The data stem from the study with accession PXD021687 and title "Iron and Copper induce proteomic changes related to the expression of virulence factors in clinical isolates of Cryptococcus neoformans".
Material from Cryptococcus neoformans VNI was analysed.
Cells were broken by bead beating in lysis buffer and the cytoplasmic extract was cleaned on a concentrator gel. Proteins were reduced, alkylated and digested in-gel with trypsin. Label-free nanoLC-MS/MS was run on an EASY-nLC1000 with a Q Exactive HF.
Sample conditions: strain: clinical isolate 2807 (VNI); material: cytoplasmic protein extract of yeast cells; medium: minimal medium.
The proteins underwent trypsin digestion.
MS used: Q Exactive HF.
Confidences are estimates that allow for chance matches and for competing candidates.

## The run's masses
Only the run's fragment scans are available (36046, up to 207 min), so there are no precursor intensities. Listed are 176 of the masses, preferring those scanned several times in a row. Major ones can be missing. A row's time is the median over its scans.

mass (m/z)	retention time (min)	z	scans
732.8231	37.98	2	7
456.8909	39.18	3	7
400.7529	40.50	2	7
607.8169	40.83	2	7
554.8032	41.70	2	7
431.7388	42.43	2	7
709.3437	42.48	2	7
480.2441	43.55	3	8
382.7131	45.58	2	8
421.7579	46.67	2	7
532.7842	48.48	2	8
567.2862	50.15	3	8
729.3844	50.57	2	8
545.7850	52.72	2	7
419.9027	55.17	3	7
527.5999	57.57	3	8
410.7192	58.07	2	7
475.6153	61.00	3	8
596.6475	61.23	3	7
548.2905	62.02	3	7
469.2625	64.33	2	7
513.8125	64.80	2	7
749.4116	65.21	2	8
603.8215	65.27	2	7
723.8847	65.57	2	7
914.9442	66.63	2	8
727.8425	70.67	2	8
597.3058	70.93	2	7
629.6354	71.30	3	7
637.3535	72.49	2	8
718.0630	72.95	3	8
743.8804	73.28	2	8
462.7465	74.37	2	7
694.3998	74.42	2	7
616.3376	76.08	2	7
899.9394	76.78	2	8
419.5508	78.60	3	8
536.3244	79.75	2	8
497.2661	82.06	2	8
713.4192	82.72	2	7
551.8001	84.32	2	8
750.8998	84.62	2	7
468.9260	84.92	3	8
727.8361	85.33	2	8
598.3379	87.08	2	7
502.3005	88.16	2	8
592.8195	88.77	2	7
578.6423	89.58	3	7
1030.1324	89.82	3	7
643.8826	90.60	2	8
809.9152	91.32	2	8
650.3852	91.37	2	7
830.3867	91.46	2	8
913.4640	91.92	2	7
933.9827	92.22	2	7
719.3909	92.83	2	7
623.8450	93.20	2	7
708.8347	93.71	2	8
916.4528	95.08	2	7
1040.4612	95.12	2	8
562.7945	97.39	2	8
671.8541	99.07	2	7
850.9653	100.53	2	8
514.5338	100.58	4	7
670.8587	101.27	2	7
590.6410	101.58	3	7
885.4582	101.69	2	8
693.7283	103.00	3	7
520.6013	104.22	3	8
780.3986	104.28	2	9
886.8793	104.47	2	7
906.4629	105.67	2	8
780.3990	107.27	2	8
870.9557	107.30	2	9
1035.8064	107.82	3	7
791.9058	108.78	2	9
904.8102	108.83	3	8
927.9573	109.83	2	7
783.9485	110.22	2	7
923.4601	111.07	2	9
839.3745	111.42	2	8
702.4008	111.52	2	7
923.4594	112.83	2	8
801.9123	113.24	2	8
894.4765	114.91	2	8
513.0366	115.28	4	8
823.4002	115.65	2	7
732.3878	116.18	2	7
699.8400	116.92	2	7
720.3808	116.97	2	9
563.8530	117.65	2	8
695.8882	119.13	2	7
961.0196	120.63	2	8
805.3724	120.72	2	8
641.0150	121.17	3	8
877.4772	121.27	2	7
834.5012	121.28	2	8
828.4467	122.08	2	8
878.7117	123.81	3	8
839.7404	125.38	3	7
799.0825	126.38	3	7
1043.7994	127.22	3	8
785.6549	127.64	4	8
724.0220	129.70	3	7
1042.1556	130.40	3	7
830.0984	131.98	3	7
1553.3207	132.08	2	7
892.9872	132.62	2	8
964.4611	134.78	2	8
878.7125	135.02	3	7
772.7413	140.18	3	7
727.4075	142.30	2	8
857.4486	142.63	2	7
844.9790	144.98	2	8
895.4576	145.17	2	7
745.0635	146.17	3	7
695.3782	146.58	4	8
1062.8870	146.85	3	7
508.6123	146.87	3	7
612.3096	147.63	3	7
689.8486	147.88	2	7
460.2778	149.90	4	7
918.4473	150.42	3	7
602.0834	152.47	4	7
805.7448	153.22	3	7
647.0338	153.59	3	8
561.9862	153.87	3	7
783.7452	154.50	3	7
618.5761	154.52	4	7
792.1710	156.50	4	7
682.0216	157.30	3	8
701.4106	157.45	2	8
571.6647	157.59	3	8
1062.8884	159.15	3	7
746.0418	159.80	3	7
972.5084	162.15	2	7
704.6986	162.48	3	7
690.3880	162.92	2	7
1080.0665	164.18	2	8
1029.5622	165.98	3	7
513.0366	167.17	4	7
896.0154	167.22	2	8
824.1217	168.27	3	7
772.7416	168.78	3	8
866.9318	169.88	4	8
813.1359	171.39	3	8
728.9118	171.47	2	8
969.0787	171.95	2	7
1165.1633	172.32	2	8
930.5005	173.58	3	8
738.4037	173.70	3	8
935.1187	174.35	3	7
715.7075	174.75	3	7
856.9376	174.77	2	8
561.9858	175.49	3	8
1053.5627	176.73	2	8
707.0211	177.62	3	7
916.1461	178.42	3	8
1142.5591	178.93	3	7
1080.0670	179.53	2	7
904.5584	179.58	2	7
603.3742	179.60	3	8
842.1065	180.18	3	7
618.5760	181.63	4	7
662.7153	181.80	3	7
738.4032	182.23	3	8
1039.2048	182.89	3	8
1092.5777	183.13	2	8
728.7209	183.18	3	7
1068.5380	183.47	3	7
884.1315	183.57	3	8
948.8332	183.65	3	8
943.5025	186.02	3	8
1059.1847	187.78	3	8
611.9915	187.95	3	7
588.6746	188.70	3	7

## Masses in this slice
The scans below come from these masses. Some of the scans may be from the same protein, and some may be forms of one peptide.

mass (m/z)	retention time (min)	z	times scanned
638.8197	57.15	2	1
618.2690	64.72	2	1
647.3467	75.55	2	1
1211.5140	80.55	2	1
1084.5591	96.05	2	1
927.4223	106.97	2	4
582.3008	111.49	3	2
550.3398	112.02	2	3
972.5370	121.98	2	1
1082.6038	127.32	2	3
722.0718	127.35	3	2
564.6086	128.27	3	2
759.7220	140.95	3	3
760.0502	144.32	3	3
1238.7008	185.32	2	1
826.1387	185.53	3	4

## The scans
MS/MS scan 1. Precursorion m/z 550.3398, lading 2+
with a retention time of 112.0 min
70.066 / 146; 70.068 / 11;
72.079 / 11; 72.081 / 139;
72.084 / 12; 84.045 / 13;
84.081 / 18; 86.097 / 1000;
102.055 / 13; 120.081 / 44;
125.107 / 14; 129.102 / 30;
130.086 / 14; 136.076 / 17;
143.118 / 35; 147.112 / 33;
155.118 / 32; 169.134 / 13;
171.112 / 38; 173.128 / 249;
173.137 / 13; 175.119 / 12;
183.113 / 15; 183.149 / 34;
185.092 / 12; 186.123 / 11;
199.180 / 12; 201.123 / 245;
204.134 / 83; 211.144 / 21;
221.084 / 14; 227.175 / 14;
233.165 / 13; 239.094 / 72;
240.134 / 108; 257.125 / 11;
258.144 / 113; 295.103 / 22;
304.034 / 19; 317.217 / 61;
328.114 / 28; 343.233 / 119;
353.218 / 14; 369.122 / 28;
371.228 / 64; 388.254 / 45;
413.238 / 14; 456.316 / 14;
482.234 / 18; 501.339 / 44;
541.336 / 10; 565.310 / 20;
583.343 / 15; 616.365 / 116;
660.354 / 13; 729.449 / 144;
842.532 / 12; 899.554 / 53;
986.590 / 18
Proposed peptide: VASLGLPTLTK (confidence 70%)
Marked peaks:
147.112,y1
729.449,y7
842.532,y8
171.112,b2
258.144,b3
371.228,b4
541.336,b6
129.102,y1-H2O
130.086,y1-NH3
343.233,y3-H2O
240.134,b3-H2O
353.218,b4-H2O
143.118,a2
173.128,int SL-CO
183.113,int SL-H2O
183.149,int LP-CO
201.123,int SL
211.144,int LP
413.238,int PTLT
70.066,imm P
72.081,imm V
84.081,imm K-NH3
86.097,imm L/I

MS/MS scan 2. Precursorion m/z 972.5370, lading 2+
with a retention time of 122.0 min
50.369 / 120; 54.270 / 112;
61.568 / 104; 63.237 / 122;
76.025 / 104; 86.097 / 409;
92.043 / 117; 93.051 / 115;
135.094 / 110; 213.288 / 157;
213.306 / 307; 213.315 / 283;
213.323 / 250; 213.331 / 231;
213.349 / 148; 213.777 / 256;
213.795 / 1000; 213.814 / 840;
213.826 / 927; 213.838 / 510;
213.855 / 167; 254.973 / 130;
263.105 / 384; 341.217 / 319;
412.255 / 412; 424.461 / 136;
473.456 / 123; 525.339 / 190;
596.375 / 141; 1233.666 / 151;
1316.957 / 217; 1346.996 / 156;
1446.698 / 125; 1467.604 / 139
Proposed peptide: NLLAIAPSQNLPSMFVTK (confidence 60%)
Marked peaks:
341.217,b3
412.255,b4
525.339,b5
596.375,b6
86.097,imm L/I

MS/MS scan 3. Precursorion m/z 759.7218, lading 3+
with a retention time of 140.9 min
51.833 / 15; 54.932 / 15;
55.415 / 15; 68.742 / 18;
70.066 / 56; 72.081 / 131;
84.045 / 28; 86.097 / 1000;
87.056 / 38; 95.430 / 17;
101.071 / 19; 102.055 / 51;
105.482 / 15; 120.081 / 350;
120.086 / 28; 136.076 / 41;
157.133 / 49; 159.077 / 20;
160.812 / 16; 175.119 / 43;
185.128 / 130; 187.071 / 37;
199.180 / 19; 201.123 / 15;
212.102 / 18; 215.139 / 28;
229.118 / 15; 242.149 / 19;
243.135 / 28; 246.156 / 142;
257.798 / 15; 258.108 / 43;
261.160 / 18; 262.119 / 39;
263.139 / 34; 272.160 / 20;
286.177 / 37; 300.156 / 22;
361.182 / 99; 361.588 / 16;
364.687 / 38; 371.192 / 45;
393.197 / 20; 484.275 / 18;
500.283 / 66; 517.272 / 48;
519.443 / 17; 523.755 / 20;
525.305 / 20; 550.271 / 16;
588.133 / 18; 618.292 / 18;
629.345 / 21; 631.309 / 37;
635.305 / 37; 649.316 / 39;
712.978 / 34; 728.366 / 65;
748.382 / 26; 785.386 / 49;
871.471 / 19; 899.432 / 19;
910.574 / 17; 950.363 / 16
Proposed peptide: IATSFEVLAGELFNGPNGVDAR (confidence 99%)
Marked peaks:
175.119,y1
246.156,y2
361.182,y3
517.272,y5
631.309,y6
728.366,y7
364.687,y7 2+
785.386,y8
393.197,y8 2+
899.432,y9
523.755,y10 2+
185.128,b2
286.177,b3
649.316,b6
748.382,b7
157.133,a2
159.077,int GE-CO
187.071,int GE
201.123,int EV-CO
212.102,int PN
215.139,int EL-CO
229.118,int EV
242.149,int LAG
243.135,int EL
258.108,int AGE
261.160,int LF
262.119,int FN
300.156,int GEL
371.192,int LAGE
70.066,imm P
72.081,imm V
84.045,imm E-H2O
86.097,imm L/I
87.056,imm N
102.055,imm E
120.081,imm F

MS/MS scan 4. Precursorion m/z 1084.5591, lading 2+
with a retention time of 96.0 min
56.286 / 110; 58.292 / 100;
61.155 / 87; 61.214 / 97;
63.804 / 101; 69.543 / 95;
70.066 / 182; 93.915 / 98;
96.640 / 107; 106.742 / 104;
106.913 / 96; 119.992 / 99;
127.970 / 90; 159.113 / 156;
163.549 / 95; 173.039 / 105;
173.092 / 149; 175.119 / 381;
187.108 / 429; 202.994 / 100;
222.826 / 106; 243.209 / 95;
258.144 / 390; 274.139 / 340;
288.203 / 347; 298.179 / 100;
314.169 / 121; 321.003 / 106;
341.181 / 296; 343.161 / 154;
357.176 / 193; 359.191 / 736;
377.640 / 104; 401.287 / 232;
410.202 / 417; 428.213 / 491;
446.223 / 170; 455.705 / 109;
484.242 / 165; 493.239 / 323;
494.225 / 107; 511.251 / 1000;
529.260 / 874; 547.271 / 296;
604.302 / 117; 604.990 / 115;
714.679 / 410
Proposed peptide: SVATSTPELTYVTSDGSAIIR (confidence 90%)
Marked peaks:
175.119,y1
288.203,y2
401.287,y3
187.108,b2
258.144,b3
359.191,b4
446.223,b5
547.271,b6
341.181,b4-H2O
428.213,b5-H2O
529.260,b6-H2O
159.113,a2
173.092,int AT
70.066,imm P

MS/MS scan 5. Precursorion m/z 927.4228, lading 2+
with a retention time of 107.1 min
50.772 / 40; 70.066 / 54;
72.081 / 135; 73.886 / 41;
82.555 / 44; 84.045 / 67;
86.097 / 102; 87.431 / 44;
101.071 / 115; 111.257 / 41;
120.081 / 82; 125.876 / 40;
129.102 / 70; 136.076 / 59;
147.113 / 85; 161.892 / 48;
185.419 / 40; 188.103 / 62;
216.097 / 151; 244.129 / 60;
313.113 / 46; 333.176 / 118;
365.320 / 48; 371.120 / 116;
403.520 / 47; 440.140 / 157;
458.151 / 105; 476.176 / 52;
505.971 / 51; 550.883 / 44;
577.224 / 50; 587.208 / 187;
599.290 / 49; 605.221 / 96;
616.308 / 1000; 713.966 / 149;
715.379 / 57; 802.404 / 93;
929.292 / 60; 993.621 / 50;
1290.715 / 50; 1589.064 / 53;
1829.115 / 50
Proposed peptide: QSDGSFMAEVSVPWGEK (confidence 90%)
Marked peaks:
147.113,y1
333.176,y3
616.308,y5
715.379,y6
802.404,y7
216.097,b2
129.102,y1-H2O
313.113,b3-H2O
371.120,b4-NH3
458.151,b5-NH3
605.221,b6-NH3
101.071,a1
188.103,a2
70.066,imm P
72.081,imm V
84.045,imm E-H2O
120.081,imm F

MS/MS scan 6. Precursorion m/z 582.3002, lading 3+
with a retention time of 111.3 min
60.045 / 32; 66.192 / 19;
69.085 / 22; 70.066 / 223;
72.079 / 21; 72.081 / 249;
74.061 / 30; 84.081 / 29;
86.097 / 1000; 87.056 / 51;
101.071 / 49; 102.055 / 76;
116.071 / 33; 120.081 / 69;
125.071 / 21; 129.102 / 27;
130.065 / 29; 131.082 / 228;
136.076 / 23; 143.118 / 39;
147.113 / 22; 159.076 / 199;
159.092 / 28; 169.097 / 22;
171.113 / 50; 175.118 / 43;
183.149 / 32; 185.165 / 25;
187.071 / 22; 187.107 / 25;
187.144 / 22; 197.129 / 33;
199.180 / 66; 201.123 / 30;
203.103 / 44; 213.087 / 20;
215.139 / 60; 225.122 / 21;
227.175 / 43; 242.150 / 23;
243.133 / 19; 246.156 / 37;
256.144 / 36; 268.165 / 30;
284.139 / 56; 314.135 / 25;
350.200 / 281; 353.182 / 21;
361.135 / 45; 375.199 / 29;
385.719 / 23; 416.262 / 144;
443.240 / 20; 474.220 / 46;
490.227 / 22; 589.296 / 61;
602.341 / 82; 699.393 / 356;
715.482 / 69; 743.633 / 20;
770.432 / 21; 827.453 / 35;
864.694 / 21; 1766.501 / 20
Proposed peptide: unidentified

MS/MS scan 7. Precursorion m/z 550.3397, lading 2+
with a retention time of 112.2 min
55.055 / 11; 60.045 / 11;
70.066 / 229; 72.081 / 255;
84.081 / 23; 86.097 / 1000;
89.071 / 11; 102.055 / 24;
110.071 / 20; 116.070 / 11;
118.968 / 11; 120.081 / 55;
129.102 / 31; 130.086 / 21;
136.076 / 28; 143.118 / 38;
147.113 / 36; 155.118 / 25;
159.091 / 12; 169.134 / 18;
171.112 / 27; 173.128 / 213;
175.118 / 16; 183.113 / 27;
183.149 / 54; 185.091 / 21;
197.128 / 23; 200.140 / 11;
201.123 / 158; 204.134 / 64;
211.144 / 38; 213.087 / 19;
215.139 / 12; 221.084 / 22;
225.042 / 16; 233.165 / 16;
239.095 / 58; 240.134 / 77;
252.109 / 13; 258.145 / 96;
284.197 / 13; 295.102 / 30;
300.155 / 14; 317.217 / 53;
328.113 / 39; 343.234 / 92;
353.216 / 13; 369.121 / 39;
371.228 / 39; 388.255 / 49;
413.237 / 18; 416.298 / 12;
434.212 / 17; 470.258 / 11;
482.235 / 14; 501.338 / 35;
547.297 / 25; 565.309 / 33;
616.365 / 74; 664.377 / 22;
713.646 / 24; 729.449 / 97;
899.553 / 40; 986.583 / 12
Proposed peptide: no reliable match

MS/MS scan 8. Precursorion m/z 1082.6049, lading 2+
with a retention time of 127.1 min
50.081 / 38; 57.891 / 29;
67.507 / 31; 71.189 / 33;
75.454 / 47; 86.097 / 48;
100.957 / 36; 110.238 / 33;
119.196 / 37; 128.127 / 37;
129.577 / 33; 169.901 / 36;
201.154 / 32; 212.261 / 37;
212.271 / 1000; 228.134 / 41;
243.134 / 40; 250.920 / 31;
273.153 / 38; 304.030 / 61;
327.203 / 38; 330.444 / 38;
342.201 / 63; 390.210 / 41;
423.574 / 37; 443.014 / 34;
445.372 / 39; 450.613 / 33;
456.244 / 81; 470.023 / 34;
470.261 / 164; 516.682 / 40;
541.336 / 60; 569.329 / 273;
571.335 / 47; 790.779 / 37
Proposed peptide: LEVQVPVTGPIQTLEGLSGAR (confidence 90%)
Marked peaks:
390.210,y4
243.134,b2
342.201,b3
470.261,b4
569.329,b5
541.336,a5
327.203,int VQV
456.244,int EVQV
86.097,imm L/I

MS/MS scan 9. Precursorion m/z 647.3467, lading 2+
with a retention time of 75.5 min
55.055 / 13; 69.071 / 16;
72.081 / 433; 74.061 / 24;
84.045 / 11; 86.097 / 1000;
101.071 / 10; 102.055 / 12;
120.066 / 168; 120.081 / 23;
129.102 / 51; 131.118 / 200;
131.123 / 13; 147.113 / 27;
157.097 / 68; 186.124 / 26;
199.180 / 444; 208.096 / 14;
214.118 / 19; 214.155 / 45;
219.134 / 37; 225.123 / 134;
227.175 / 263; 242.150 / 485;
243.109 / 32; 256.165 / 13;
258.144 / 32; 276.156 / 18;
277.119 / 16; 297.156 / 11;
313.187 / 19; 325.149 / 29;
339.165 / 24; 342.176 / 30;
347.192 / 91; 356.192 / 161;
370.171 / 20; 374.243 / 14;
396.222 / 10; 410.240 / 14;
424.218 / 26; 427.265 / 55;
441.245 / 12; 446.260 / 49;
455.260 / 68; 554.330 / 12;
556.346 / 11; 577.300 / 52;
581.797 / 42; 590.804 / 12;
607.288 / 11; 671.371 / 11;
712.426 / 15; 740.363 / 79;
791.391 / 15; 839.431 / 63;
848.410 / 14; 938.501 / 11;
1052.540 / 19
Proposed peptide: no reliable match

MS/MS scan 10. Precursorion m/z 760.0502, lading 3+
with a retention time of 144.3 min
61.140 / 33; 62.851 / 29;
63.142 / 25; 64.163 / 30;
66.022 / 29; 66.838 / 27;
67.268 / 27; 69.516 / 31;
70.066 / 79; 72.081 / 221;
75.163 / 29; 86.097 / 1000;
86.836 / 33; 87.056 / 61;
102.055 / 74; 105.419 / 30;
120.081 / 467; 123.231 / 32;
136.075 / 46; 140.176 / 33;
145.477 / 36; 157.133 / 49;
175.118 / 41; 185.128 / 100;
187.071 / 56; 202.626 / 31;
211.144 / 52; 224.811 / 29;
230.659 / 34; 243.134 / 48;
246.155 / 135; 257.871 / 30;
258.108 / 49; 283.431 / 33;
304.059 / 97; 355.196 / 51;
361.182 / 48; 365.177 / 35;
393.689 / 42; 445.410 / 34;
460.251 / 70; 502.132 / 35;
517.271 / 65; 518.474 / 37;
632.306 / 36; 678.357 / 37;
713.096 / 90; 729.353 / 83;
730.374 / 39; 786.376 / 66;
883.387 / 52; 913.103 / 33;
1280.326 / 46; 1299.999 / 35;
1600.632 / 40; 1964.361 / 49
Against scan 3, this peptide measures about 0.99 Da heavier. The peaks in common include scan 3's b2, y1, y2, y3 and y5. Shifted by that mass, divided by the ion's charge: scan 3's y7 to 729.353, y7 2+ to 365.177, y8 to 786.376, y8 2+ to 393.689.
Proposed peptide: IATSFEVLAGELFNGPN[Deamidated]GVDAR (confidence 90%)
Marked peaks:
175.118,y1
246.155,y2
361.182,y3
460.251,y4
517.271,y5
729.353,y7
365.177,y7 2+
786.376,y8
393.689,y8 2+
185.128,b2
883.387,y9-NH3
355.196,b4-H2O
730.374,b7-H2O
157.133,a2
187.071,int GE
243.134,int EL
258.108,int AGE
70.066,imm P
72.081,imm V
86.097,imm L/I
87.056,imm N
102.055,imm E
120.081,imm F

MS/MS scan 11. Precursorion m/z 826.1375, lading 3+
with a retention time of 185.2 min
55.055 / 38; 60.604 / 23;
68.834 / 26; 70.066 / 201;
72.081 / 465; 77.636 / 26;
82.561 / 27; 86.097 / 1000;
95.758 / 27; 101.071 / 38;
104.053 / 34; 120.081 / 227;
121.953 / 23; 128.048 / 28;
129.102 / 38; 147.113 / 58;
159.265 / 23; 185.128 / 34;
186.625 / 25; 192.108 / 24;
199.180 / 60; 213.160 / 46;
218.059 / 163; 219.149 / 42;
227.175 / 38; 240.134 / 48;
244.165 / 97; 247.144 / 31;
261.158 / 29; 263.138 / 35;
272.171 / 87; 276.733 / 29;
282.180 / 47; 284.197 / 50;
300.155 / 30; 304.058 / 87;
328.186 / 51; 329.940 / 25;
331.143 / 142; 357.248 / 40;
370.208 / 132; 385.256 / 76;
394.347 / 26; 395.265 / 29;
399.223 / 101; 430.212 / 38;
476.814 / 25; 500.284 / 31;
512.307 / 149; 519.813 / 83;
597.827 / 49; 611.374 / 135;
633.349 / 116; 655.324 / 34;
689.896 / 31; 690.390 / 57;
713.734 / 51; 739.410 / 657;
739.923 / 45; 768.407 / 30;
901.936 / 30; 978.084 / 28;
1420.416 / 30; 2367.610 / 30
Proposed peptide: LDVALVQNMPIALVFLPAADIPR (confidence 90%)
Marked peaks:
272.171,y2
385.256,y3
500.284,y4
739.410,y7
370.208,y7 2+
328.186,b3
399.223,b4
512.307,b5
611.374,b6
185.128,int AL
213.160,int LV
219.149,int VF-CO
240.134,int PAA
247.144,int VF
261.158,int FL
282.180,int PIA
284.197,int VAL
300.155,int ADI
395.265,int PIAL
70.066,imm P
72.081,imm V
86.097,imm L/I
101.071,imm Q
104.053,imm M
120.081,imm F

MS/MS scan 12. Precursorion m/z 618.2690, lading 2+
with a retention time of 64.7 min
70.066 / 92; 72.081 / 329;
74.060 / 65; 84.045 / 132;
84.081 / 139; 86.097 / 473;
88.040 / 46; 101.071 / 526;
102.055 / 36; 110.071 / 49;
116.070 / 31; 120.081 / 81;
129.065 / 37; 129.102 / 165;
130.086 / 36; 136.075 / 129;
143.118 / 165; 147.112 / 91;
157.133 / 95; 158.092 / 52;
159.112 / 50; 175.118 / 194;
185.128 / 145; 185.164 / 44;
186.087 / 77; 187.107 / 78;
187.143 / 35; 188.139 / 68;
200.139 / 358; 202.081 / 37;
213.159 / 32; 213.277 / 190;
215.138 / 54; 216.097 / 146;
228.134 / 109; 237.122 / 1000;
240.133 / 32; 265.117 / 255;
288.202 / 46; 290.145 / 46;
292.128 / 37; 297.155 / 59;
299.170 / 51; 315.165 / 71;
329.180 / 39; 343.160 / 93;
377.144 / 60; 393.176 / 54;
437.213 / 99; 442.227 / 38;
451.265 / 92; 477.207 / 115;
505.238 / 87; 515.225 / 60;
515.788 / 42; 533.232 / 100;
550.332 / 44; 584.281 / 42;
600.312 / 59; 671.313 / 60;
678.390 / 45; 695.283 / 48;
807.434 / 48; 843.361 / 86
Proposed peptide: TYQGDSFFDR (confidence 99%)
Marked peaks:
175.118,y1
290.145,y2
437.213,y3
584.281,y4
671.313,y5
843.361,y7
265.117,b2
393.176,b3
158.092,y1-NH3
477.207,y8-H2O 2+
74.060,a1
237.122,a2
84.045,imm Q-NH3
88.040,imm D
101.071,imm Q
120.081,imm F
136.075,imm Y
Probably co-isolated: VSQLEQVYIR, charge 2, m/z 617.84; its peaks: b2 187.107, y2 288.202, b3 315.165, y3 451.265, y4 550.332, y5 678.390, y6 807.434

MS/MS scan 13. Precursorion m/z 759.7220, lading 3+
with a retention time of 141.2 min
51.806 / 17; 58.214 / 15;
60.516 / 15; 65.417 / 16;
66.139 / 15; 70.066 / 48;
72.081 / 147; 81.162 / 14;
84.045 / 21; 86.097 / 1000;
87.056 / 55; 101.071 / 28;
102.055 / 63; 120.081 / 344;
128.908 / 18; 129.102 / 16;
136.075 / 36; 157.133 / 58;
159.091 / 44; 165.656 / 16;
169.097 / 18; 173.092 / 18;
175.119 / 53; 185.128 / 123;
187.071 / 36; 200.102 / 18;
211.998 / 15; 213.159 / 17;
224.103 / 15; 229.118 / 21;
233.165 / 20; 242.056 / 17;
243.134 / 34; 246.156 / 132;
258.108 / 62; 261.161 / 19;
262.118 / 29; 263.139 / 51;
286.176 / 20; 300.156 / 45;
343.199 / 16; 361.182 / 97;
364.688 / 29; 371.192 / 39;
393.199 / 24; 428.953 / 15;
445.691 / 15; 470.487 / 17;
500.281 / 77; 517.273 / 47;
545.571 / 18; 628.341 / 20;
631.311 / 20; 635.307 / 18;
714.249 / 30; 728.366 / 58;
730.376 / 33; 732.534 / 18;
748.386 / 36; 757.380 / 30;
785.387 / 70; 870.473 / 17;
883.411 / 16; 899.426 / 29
Same precursor as scan 3 and at about the same time. The peaks in common include scan 3's y3, y5, y6, y7, y7 2+, y8, y8 2+ and y9.
Proposed peptide: IATSFEVLAGELFNGPNGVDAR (confidence 99%)
Marked peaks:
175.119,y1
246.156,y2
361.182,y3
517.273,y5
631.311,y6
728.366,y7
364.688,y7 2+
785.387,y8
393.199,y8 2+
899.426,y9
185.128,b2
286.176,b3
748.386,b7
730.376,b7-H2O
157.133,a2
173.092,int AT
187.071,int GE
213.159,int VL
229.118,int EV
233.165,int LF-CO
243.134,int EL
258.108,int AGE
261.161,int LF
262.118,int FN
300.156,int GEL
371.192,int LAGE
70.066,imm P
72.081,imm V
84.045,imm E-H2O
86.097,imm L/I
87.056,imm N
102.055,imm E
120.081,imm F

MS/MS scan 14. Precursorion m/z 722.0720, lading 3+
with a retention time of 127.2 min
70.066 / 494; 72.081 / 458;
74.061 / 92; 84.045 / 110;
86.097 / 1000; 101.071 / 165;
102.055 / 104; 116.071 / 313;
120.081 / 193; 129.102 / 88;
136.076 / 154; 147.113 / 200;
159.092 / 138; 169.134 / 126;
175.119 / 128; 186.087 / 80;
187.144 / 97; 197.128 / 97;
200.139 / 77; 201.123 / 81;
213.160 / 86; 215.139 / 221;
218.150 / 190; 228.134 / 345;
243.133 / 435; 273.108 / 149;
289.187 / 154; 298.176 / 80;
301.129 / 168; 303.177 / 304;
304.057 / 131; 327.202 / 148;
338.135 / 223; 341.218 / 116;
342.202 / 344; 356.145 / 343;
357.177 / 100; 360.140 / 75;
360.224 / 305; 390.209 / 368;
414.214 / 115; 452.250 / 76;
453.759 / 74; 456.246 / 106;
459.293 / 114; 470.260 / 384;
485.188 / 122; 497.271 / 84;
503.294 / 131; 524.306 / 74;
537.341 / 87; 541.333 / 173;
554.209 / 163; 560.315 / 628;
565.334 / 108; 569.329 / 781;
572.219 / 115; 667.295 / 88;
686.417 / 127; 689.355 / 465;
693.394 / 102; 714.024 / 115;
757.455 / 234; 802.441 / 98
The same neutral mass as scan 8, in a different charge state and at about the same time. The peaks in common include scan 8's b2, b3, b4, b5 and y4.
Proposed peptide: LEVQVPVTGPIQTLEGLSGAR (confidence 99%)
Marked peaks:
175.119,y1
303.177,y3
390.209,y4
503.294,y5
560.315,y6
689.355,y7
802.441,y8
452.250,y9 2+
243.133,b2
342.202,b3
470.260,b4
569.329,b5
215.139,a2
541.333,a5
169.134,int VP-CO
197.128,int VP
200.139,int VQ-CO
201.123,int VT
228.134,int VQ
298.176,int PVT
327.202,int VQV
357.177,int EVQ
456.246,int EVQV
565.334,int PVTGPI
70.066,imm P
72.081,imm V
74.061,imm T
84.045,imm E-H2O
86.097,imm L/I
101.071,imm Q
102.055,imm E

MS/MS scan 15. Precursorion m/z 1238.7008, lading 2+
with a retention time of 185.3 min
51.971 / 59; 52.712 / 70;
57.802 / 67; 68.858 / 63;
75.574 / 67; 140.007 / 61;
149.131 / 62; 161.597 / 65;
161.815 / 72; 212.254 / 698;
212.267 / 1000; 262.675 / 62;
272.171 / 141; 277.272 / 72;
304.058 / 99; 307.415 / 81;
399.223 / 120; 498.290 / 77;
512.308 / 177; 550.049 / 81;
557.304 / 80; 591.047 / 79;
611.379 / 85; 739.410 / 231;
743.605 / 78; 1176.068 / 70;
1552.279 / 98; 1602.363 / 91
Same neutral mass as scan 11, at another charge and at about the same time. Shared peaks include scan 11's b4, b5, b6, y2 and y7.
Proposed peptide: LDVALVQNMPIALVFLPAADIPR (confidence 60%)
Marked peaks:
272.171,y2
739.410,y7
399.223,b4
512.308,b5
611.379,b6

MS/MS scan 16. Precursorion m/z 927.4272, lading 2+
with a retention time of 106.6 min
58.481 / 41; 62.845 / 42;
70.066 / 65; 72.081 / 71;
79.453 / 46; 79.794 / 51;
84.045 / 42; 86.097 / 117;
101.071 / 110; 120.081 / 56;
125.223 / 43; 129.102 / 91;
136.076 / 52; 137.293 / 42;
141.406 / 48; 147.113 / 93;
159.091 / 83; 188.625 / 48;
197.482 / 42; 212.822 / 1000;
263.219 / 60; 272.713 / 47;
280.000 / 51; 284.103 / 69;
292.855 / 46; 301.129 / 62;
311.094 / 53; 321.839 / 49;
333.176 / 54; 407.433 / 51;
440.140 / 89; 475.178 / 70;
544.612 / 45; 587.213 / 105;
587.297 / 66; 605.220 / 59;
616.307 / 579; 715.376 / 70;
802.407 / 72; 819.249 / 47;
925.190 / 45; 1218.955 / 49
Same precursor as scan 5 and at about the same time. The peaks in common include that scan's y1, y3, y5, y6 and y7.
Proposed peptide: QSDGSFMAEVSVPWGEK (confidence 90%)
Marked peaks:
147.113,y1
333.176,y3
616.307,y5
715.376,y6
802.407,y7
475.178,b5
129.102,y1-H2O
605.220,b6-NH3
101.071,a1
70.066,imm P
72.081,imm V
84.045,imm E-H2O
120.081,imm F
159.091,imm W

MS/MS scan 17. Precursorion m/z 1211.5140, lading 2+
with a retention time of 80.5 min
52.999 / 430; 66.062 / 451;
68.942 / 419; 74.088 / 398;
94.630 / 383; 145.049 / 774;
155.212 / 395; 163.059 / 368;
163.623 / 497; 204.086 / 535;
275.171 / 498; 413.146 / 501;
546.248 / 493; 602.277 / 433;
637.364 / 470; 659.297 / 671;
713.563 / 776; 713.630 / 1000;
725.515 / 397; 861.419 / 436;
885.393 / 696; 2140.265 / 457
Proposed peptide: EWDAAGNMNNVYTAPEGPDDQK (confidence 60%)
Marked peaks:
275.171,y2
602.277,y5
659.297,y6
885.393,y8
413.146,b3-H2O

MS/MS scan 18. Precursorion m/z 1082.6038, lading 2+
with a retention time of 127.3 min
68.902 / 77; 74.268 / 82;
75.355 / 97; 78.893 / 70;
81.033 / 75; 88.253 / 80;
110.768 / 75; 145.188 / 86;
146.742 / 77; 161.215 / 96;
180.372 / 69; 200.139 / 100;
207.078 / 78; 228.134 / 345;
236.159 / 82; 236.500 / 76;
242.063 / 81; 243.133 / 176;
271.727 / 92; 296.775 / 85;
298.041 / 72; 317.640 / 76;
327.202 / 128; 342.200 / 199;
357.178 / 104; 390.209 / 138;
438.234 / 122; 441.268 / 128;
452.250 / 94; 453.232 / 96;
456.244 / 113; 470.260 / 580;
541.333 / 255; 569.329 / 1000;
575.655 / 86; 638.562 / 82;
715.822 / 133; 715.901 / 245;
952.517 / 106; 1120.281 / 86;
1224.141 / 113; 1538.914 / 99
The same neutral mass as scan 14, in a different charge state and at about the same time. The peaks in common include scan 14's b2, b3, b4, b5 and y4.
Proposed peptide: LEVQVPVTGPIQTLEGLSGAR (confidence 90%)
Marked peaks:
390.209,y4
243.133,b2
342.200,b3
470.260,b4
569.329,b5
452.250,b4-H2O
453.232,b4-NH3
541.333,a5
327.202,int VQV
357.178,int EVQ
456.244,int EVQV

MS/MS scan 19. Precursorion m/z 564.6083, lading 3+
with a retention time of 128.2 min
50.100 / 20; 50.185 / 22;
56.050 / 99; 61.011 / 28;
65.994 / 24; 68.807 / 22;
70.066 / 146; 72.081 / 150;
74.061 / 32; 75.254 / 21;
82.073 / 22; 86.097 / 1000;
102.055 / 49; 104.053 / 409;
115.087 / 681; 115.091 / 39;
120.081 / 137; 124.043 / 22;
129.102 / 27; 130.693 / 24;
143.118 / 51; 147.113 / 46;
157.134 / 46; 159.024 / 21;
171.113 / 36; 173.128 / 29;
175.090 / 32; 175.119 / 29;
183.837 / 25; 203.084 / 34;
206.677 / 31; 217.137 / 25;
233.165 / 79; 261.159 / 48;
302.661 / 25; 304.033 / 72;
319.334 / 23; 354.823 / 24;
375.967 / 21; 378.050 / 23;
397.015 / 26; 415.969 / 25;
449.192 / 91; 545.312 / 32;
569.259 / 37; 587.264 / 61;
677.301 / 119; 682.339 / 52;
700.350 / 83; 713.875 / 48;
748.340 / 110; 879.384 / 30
Proposed peptide: TGAEDILIMALDNC[Carbamidomethyl]R (confidence 99%)
Marked peaks:
175.119,y1
449.192,y3
677.301,y5
748.340,y6
879.384,y7
587.264,b6
700.350,b7
569.259,b6-H2O
682.339,b7-H2O
74.061,a1
175.090,int MA-CO
203.084,int MA
86.097,imm L/I
102.055,imm E
104.053,imm M

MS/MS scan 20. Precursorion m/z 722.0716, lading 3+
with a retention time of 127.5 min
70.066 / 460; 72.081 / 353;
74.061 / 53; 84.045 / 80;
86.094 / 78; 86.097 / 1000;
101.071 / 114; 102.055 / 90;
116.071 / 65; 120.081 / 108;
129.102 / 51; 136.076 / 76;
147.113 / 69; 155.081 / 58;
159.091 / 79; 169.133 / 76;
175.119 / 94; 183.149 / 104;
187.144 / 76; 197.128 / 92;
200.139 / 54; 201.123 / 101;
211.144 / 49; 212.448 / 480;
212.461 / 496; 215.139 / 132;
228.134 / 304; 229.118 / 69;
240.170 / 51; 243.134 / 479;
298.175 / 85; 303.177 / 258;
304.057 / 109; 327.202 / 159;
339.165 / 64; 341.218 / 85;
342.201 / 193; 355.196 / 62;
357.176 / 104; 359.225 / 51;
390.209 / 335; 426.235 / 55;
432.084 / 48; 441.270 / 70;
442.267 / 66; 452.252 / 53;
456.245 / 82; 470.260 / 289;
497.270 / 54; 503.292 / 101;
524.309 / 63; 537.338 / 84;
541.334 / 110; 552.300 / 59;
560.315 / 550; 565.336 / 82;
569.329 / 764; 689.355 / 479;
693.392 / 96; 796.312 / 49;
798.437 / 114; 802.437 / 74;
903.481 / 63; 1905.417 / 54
The same neutral mass as scan 18, in a different charge state and at about the same time. Shared peaks include scan 18's b2, b3, b4, b5 and y4.
Proposed peptide: LEVQVPVTGPIQTLEGLSGAR (confidence 99%)
Marked peaks:
175.119,y1
303.177,y3
390.209,y4
503.292,y5
560.315,y6
689.355,y7
802.437,y8
903.481,y9
452.252,y9 2+
798.437,y16 2+
243.134,b2
342.201,b3
470.260,b4
569.329,b5
552.300,b5-NH3
215.139,a2
442.267,a4
541.334,a5
155.081,int GP
169.133,int VP-CO
183.149,int PI-CO
197.128,int VP
200.139,int VQ-CO
201.123,int VT
211.144,int PI
228.134,int VQ
229.118,int EV
298.175,int PVT
327.202,int VQV
339.165,int EVQ-H2O
355.196,int PVTG
357.176,int EVQ
456.245,int EVQV
565.336,int PVTGPI
70.066,imm P
72.081,imm V
74.061,imm T
84.045,imm E-H2O
86.097,imm L/I
101.071,imm Q
102.055,imm E

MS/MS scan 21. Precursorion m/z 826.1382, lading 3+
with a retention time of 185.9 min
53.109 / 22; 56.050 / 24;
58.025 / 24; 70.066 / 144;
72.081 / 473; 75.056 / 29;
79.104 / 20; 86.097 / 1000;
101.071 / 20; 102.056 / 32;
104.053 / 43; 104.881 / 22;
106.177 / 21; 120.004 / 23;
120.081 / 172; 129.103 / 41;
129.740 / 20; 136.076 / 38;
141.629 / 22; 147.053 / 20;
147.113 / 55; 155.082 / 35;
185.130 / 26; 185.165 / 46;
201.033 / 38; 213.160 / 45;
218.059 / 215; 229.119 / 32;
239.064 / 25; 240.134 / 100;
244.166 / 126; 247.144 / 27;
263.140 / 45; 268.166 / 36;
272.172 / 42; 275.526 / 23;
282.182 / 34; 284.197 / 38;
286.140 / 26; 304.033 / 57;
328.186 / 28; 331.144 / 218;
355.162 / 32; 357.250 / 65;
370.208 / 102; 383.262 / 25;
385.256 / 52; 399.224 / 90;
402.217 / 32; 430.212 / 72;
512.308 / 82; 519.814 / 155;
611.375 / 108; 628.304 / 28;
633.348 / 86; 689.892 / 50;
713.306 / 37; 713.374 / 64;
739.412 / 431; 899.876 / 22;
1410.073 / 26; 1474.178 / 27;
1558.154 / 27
Same precursor as scan 11. The peaks in common include that scan's b3, b4, b5, b6, y2, y3, y7 and y7 2+.
Proposed peptide: LDVALVQNMPIALVFLPAADIPR (confidence 90%)
Marked peaks:
272.172,y2
385.256,y3
739.412,y7
370.208,y7 2+
229.119,b2
328.186,b3
399.224,b4
512.308,b5
611.375,b6
185.130,int AL
185.165,int LV-CO
213.160,int LV
240.134,int PAA
247.144,int VF
282.182,int PIA
284.197,int VAL
286.140,int DVA
355.162,int PAAD
383.262,int VALV
70.066,imm P
72.081,imm V
86.097,imm L/I
101.071,imm Q
104.053,imm M
120.081,imm F

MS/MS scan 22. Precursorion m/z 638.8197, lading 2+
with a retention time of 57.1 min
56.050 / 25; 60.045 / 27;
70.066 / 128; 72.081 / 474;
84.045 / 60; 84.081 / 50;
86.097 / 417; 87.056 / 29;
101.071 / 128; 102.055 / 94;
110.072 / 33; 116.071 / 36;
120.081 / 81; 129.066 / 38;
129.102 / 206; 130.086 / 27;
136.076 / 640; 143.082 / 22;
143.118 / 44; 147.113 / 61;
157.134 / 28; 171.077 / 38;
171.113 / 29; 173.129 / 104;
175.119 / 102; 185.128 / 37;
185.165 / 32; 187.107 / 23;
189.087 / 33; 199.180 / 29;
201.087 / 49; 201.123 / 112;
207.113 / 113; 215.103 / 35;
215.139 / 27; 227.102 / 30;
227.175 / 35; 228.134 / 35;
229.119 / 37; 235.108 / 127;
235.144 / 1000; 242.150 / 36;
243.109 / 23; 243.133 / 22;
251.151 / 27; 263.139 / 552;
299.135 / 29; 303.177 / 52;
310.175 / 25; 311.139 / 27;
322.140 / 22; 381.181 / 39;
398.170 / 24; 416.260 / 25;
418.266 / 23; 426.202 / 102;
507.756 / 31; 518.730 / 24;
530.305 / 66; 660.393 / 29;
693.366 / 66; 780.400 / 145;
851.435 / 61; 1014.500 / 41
Proposed peptide: YVYASYNIQR (confidence 99%)
Marked peaks:
175.119,y1
303.177,y2
416.260,y3
530.305,y4
693.366,y5
780.400,y6
851.435,y7
1014.500,y8
507.756,y8 2+
263.139,b2
426.202,b3
235.144,a2
207.113,int YA-CO
228.134,int NI
235.108,int YA
242.150,int IQ
322.140,int YAS
60.045,imm S
72.081,imm V
84.045,imm Q-NH3
86.097,imm L/I
87.056,imm N
101.071,imm Q
136.076,imm Y

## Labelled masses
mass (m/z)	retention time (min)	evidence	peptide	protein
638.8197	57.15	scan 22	YVYASYNIQR	ATP phosphoribosyltransferase (J9VNW4)
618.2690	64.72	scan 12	TYQGDSFFDR	Endo-1,3(4)-beta-glucanase (J9VXD2)
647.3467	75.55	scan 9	no label	-
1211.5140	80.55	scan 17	EWDAAGNMNNVYTAPEGPDDQK (uncertain)	AMP-activated protein kinase glycogen-binding domain-containing protein (J9VHM5), if the peptide is right
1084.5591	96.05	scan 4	SVATSTPELTYVTSDGSAIIR	Endo-1,3(4)-beta-glucanase (J9VXD2)
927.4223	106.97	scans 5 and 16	QSDGSFMAEVSVPWGEK	AMP-activated protein kinase glycogen-binding domain-containing protein (J9VHM5)
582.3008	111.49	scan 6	no label	-
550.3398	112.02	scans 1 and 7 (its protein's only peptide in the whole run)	VASLGLPTLTK (uncertain)	UDP-glucose,sterol transferase (J9VQ23), if the peptide is right (rests on one peptide)
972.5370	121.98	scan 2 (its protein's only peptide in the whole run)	NLLAIAPSQNLPSMFVTK (uncertain)	V-type proton ATPase subunit H (J9VFH4), if the peptide is right (rests on one peptide)
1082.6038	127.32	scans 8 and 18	LEVQVPVTGPIQTLEGLSGAR	ATP phosphoribosyltransferase (J9VNW4)
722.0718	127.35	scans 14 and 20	LEVQVPVTGPIQTLEGLSGAR	ATP phosphoribosyltransferase (J9VNW4)
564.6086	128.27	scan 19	TGAEDILIMALDNC[Carbamidomethyl]R	ATP phosphoribosyltransferase (J9VNW4)
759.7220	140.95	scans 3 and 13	IATSFEVLAGELFNGPNGVDAR	ATP phosphoribosyltransferase (J9VNW4)
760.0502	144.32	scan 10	IATSFEVLAGELFNGPN[Deamidated]GVDAR	ATP phosphoribosyltransferase (J9VNW4)
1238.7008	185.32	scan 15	LDVALVQNMPIALVFLPAADIPR (uncertain)	ATP phosphoribosyltransferase (J9VNW4), if the peptide is right
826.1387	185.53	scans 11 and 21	LDVALVQNMPIALVFLPAADIPR	ATP phosphoribosyltransferase (J9VNW4)

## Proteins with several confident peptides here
- Scans 3, 8, 10, 11, 13, 14, 18, 19, 20, 21 and 22: 5 peptides of ATP phosphoribosyltransferase (CNAG_01021, J9VNW4). These scans cover residues 91-113, 152-194, 283-292 and 340-354 of its 357 residues. Scan 15 may belong here too.
- Scans 4 and 12: 2 peptides of Endo-1,3(4)-beta-glucanase (CNAG_05458, J9VXD2). These scans cover residues 28-37 and 58-78 of its 368 residues.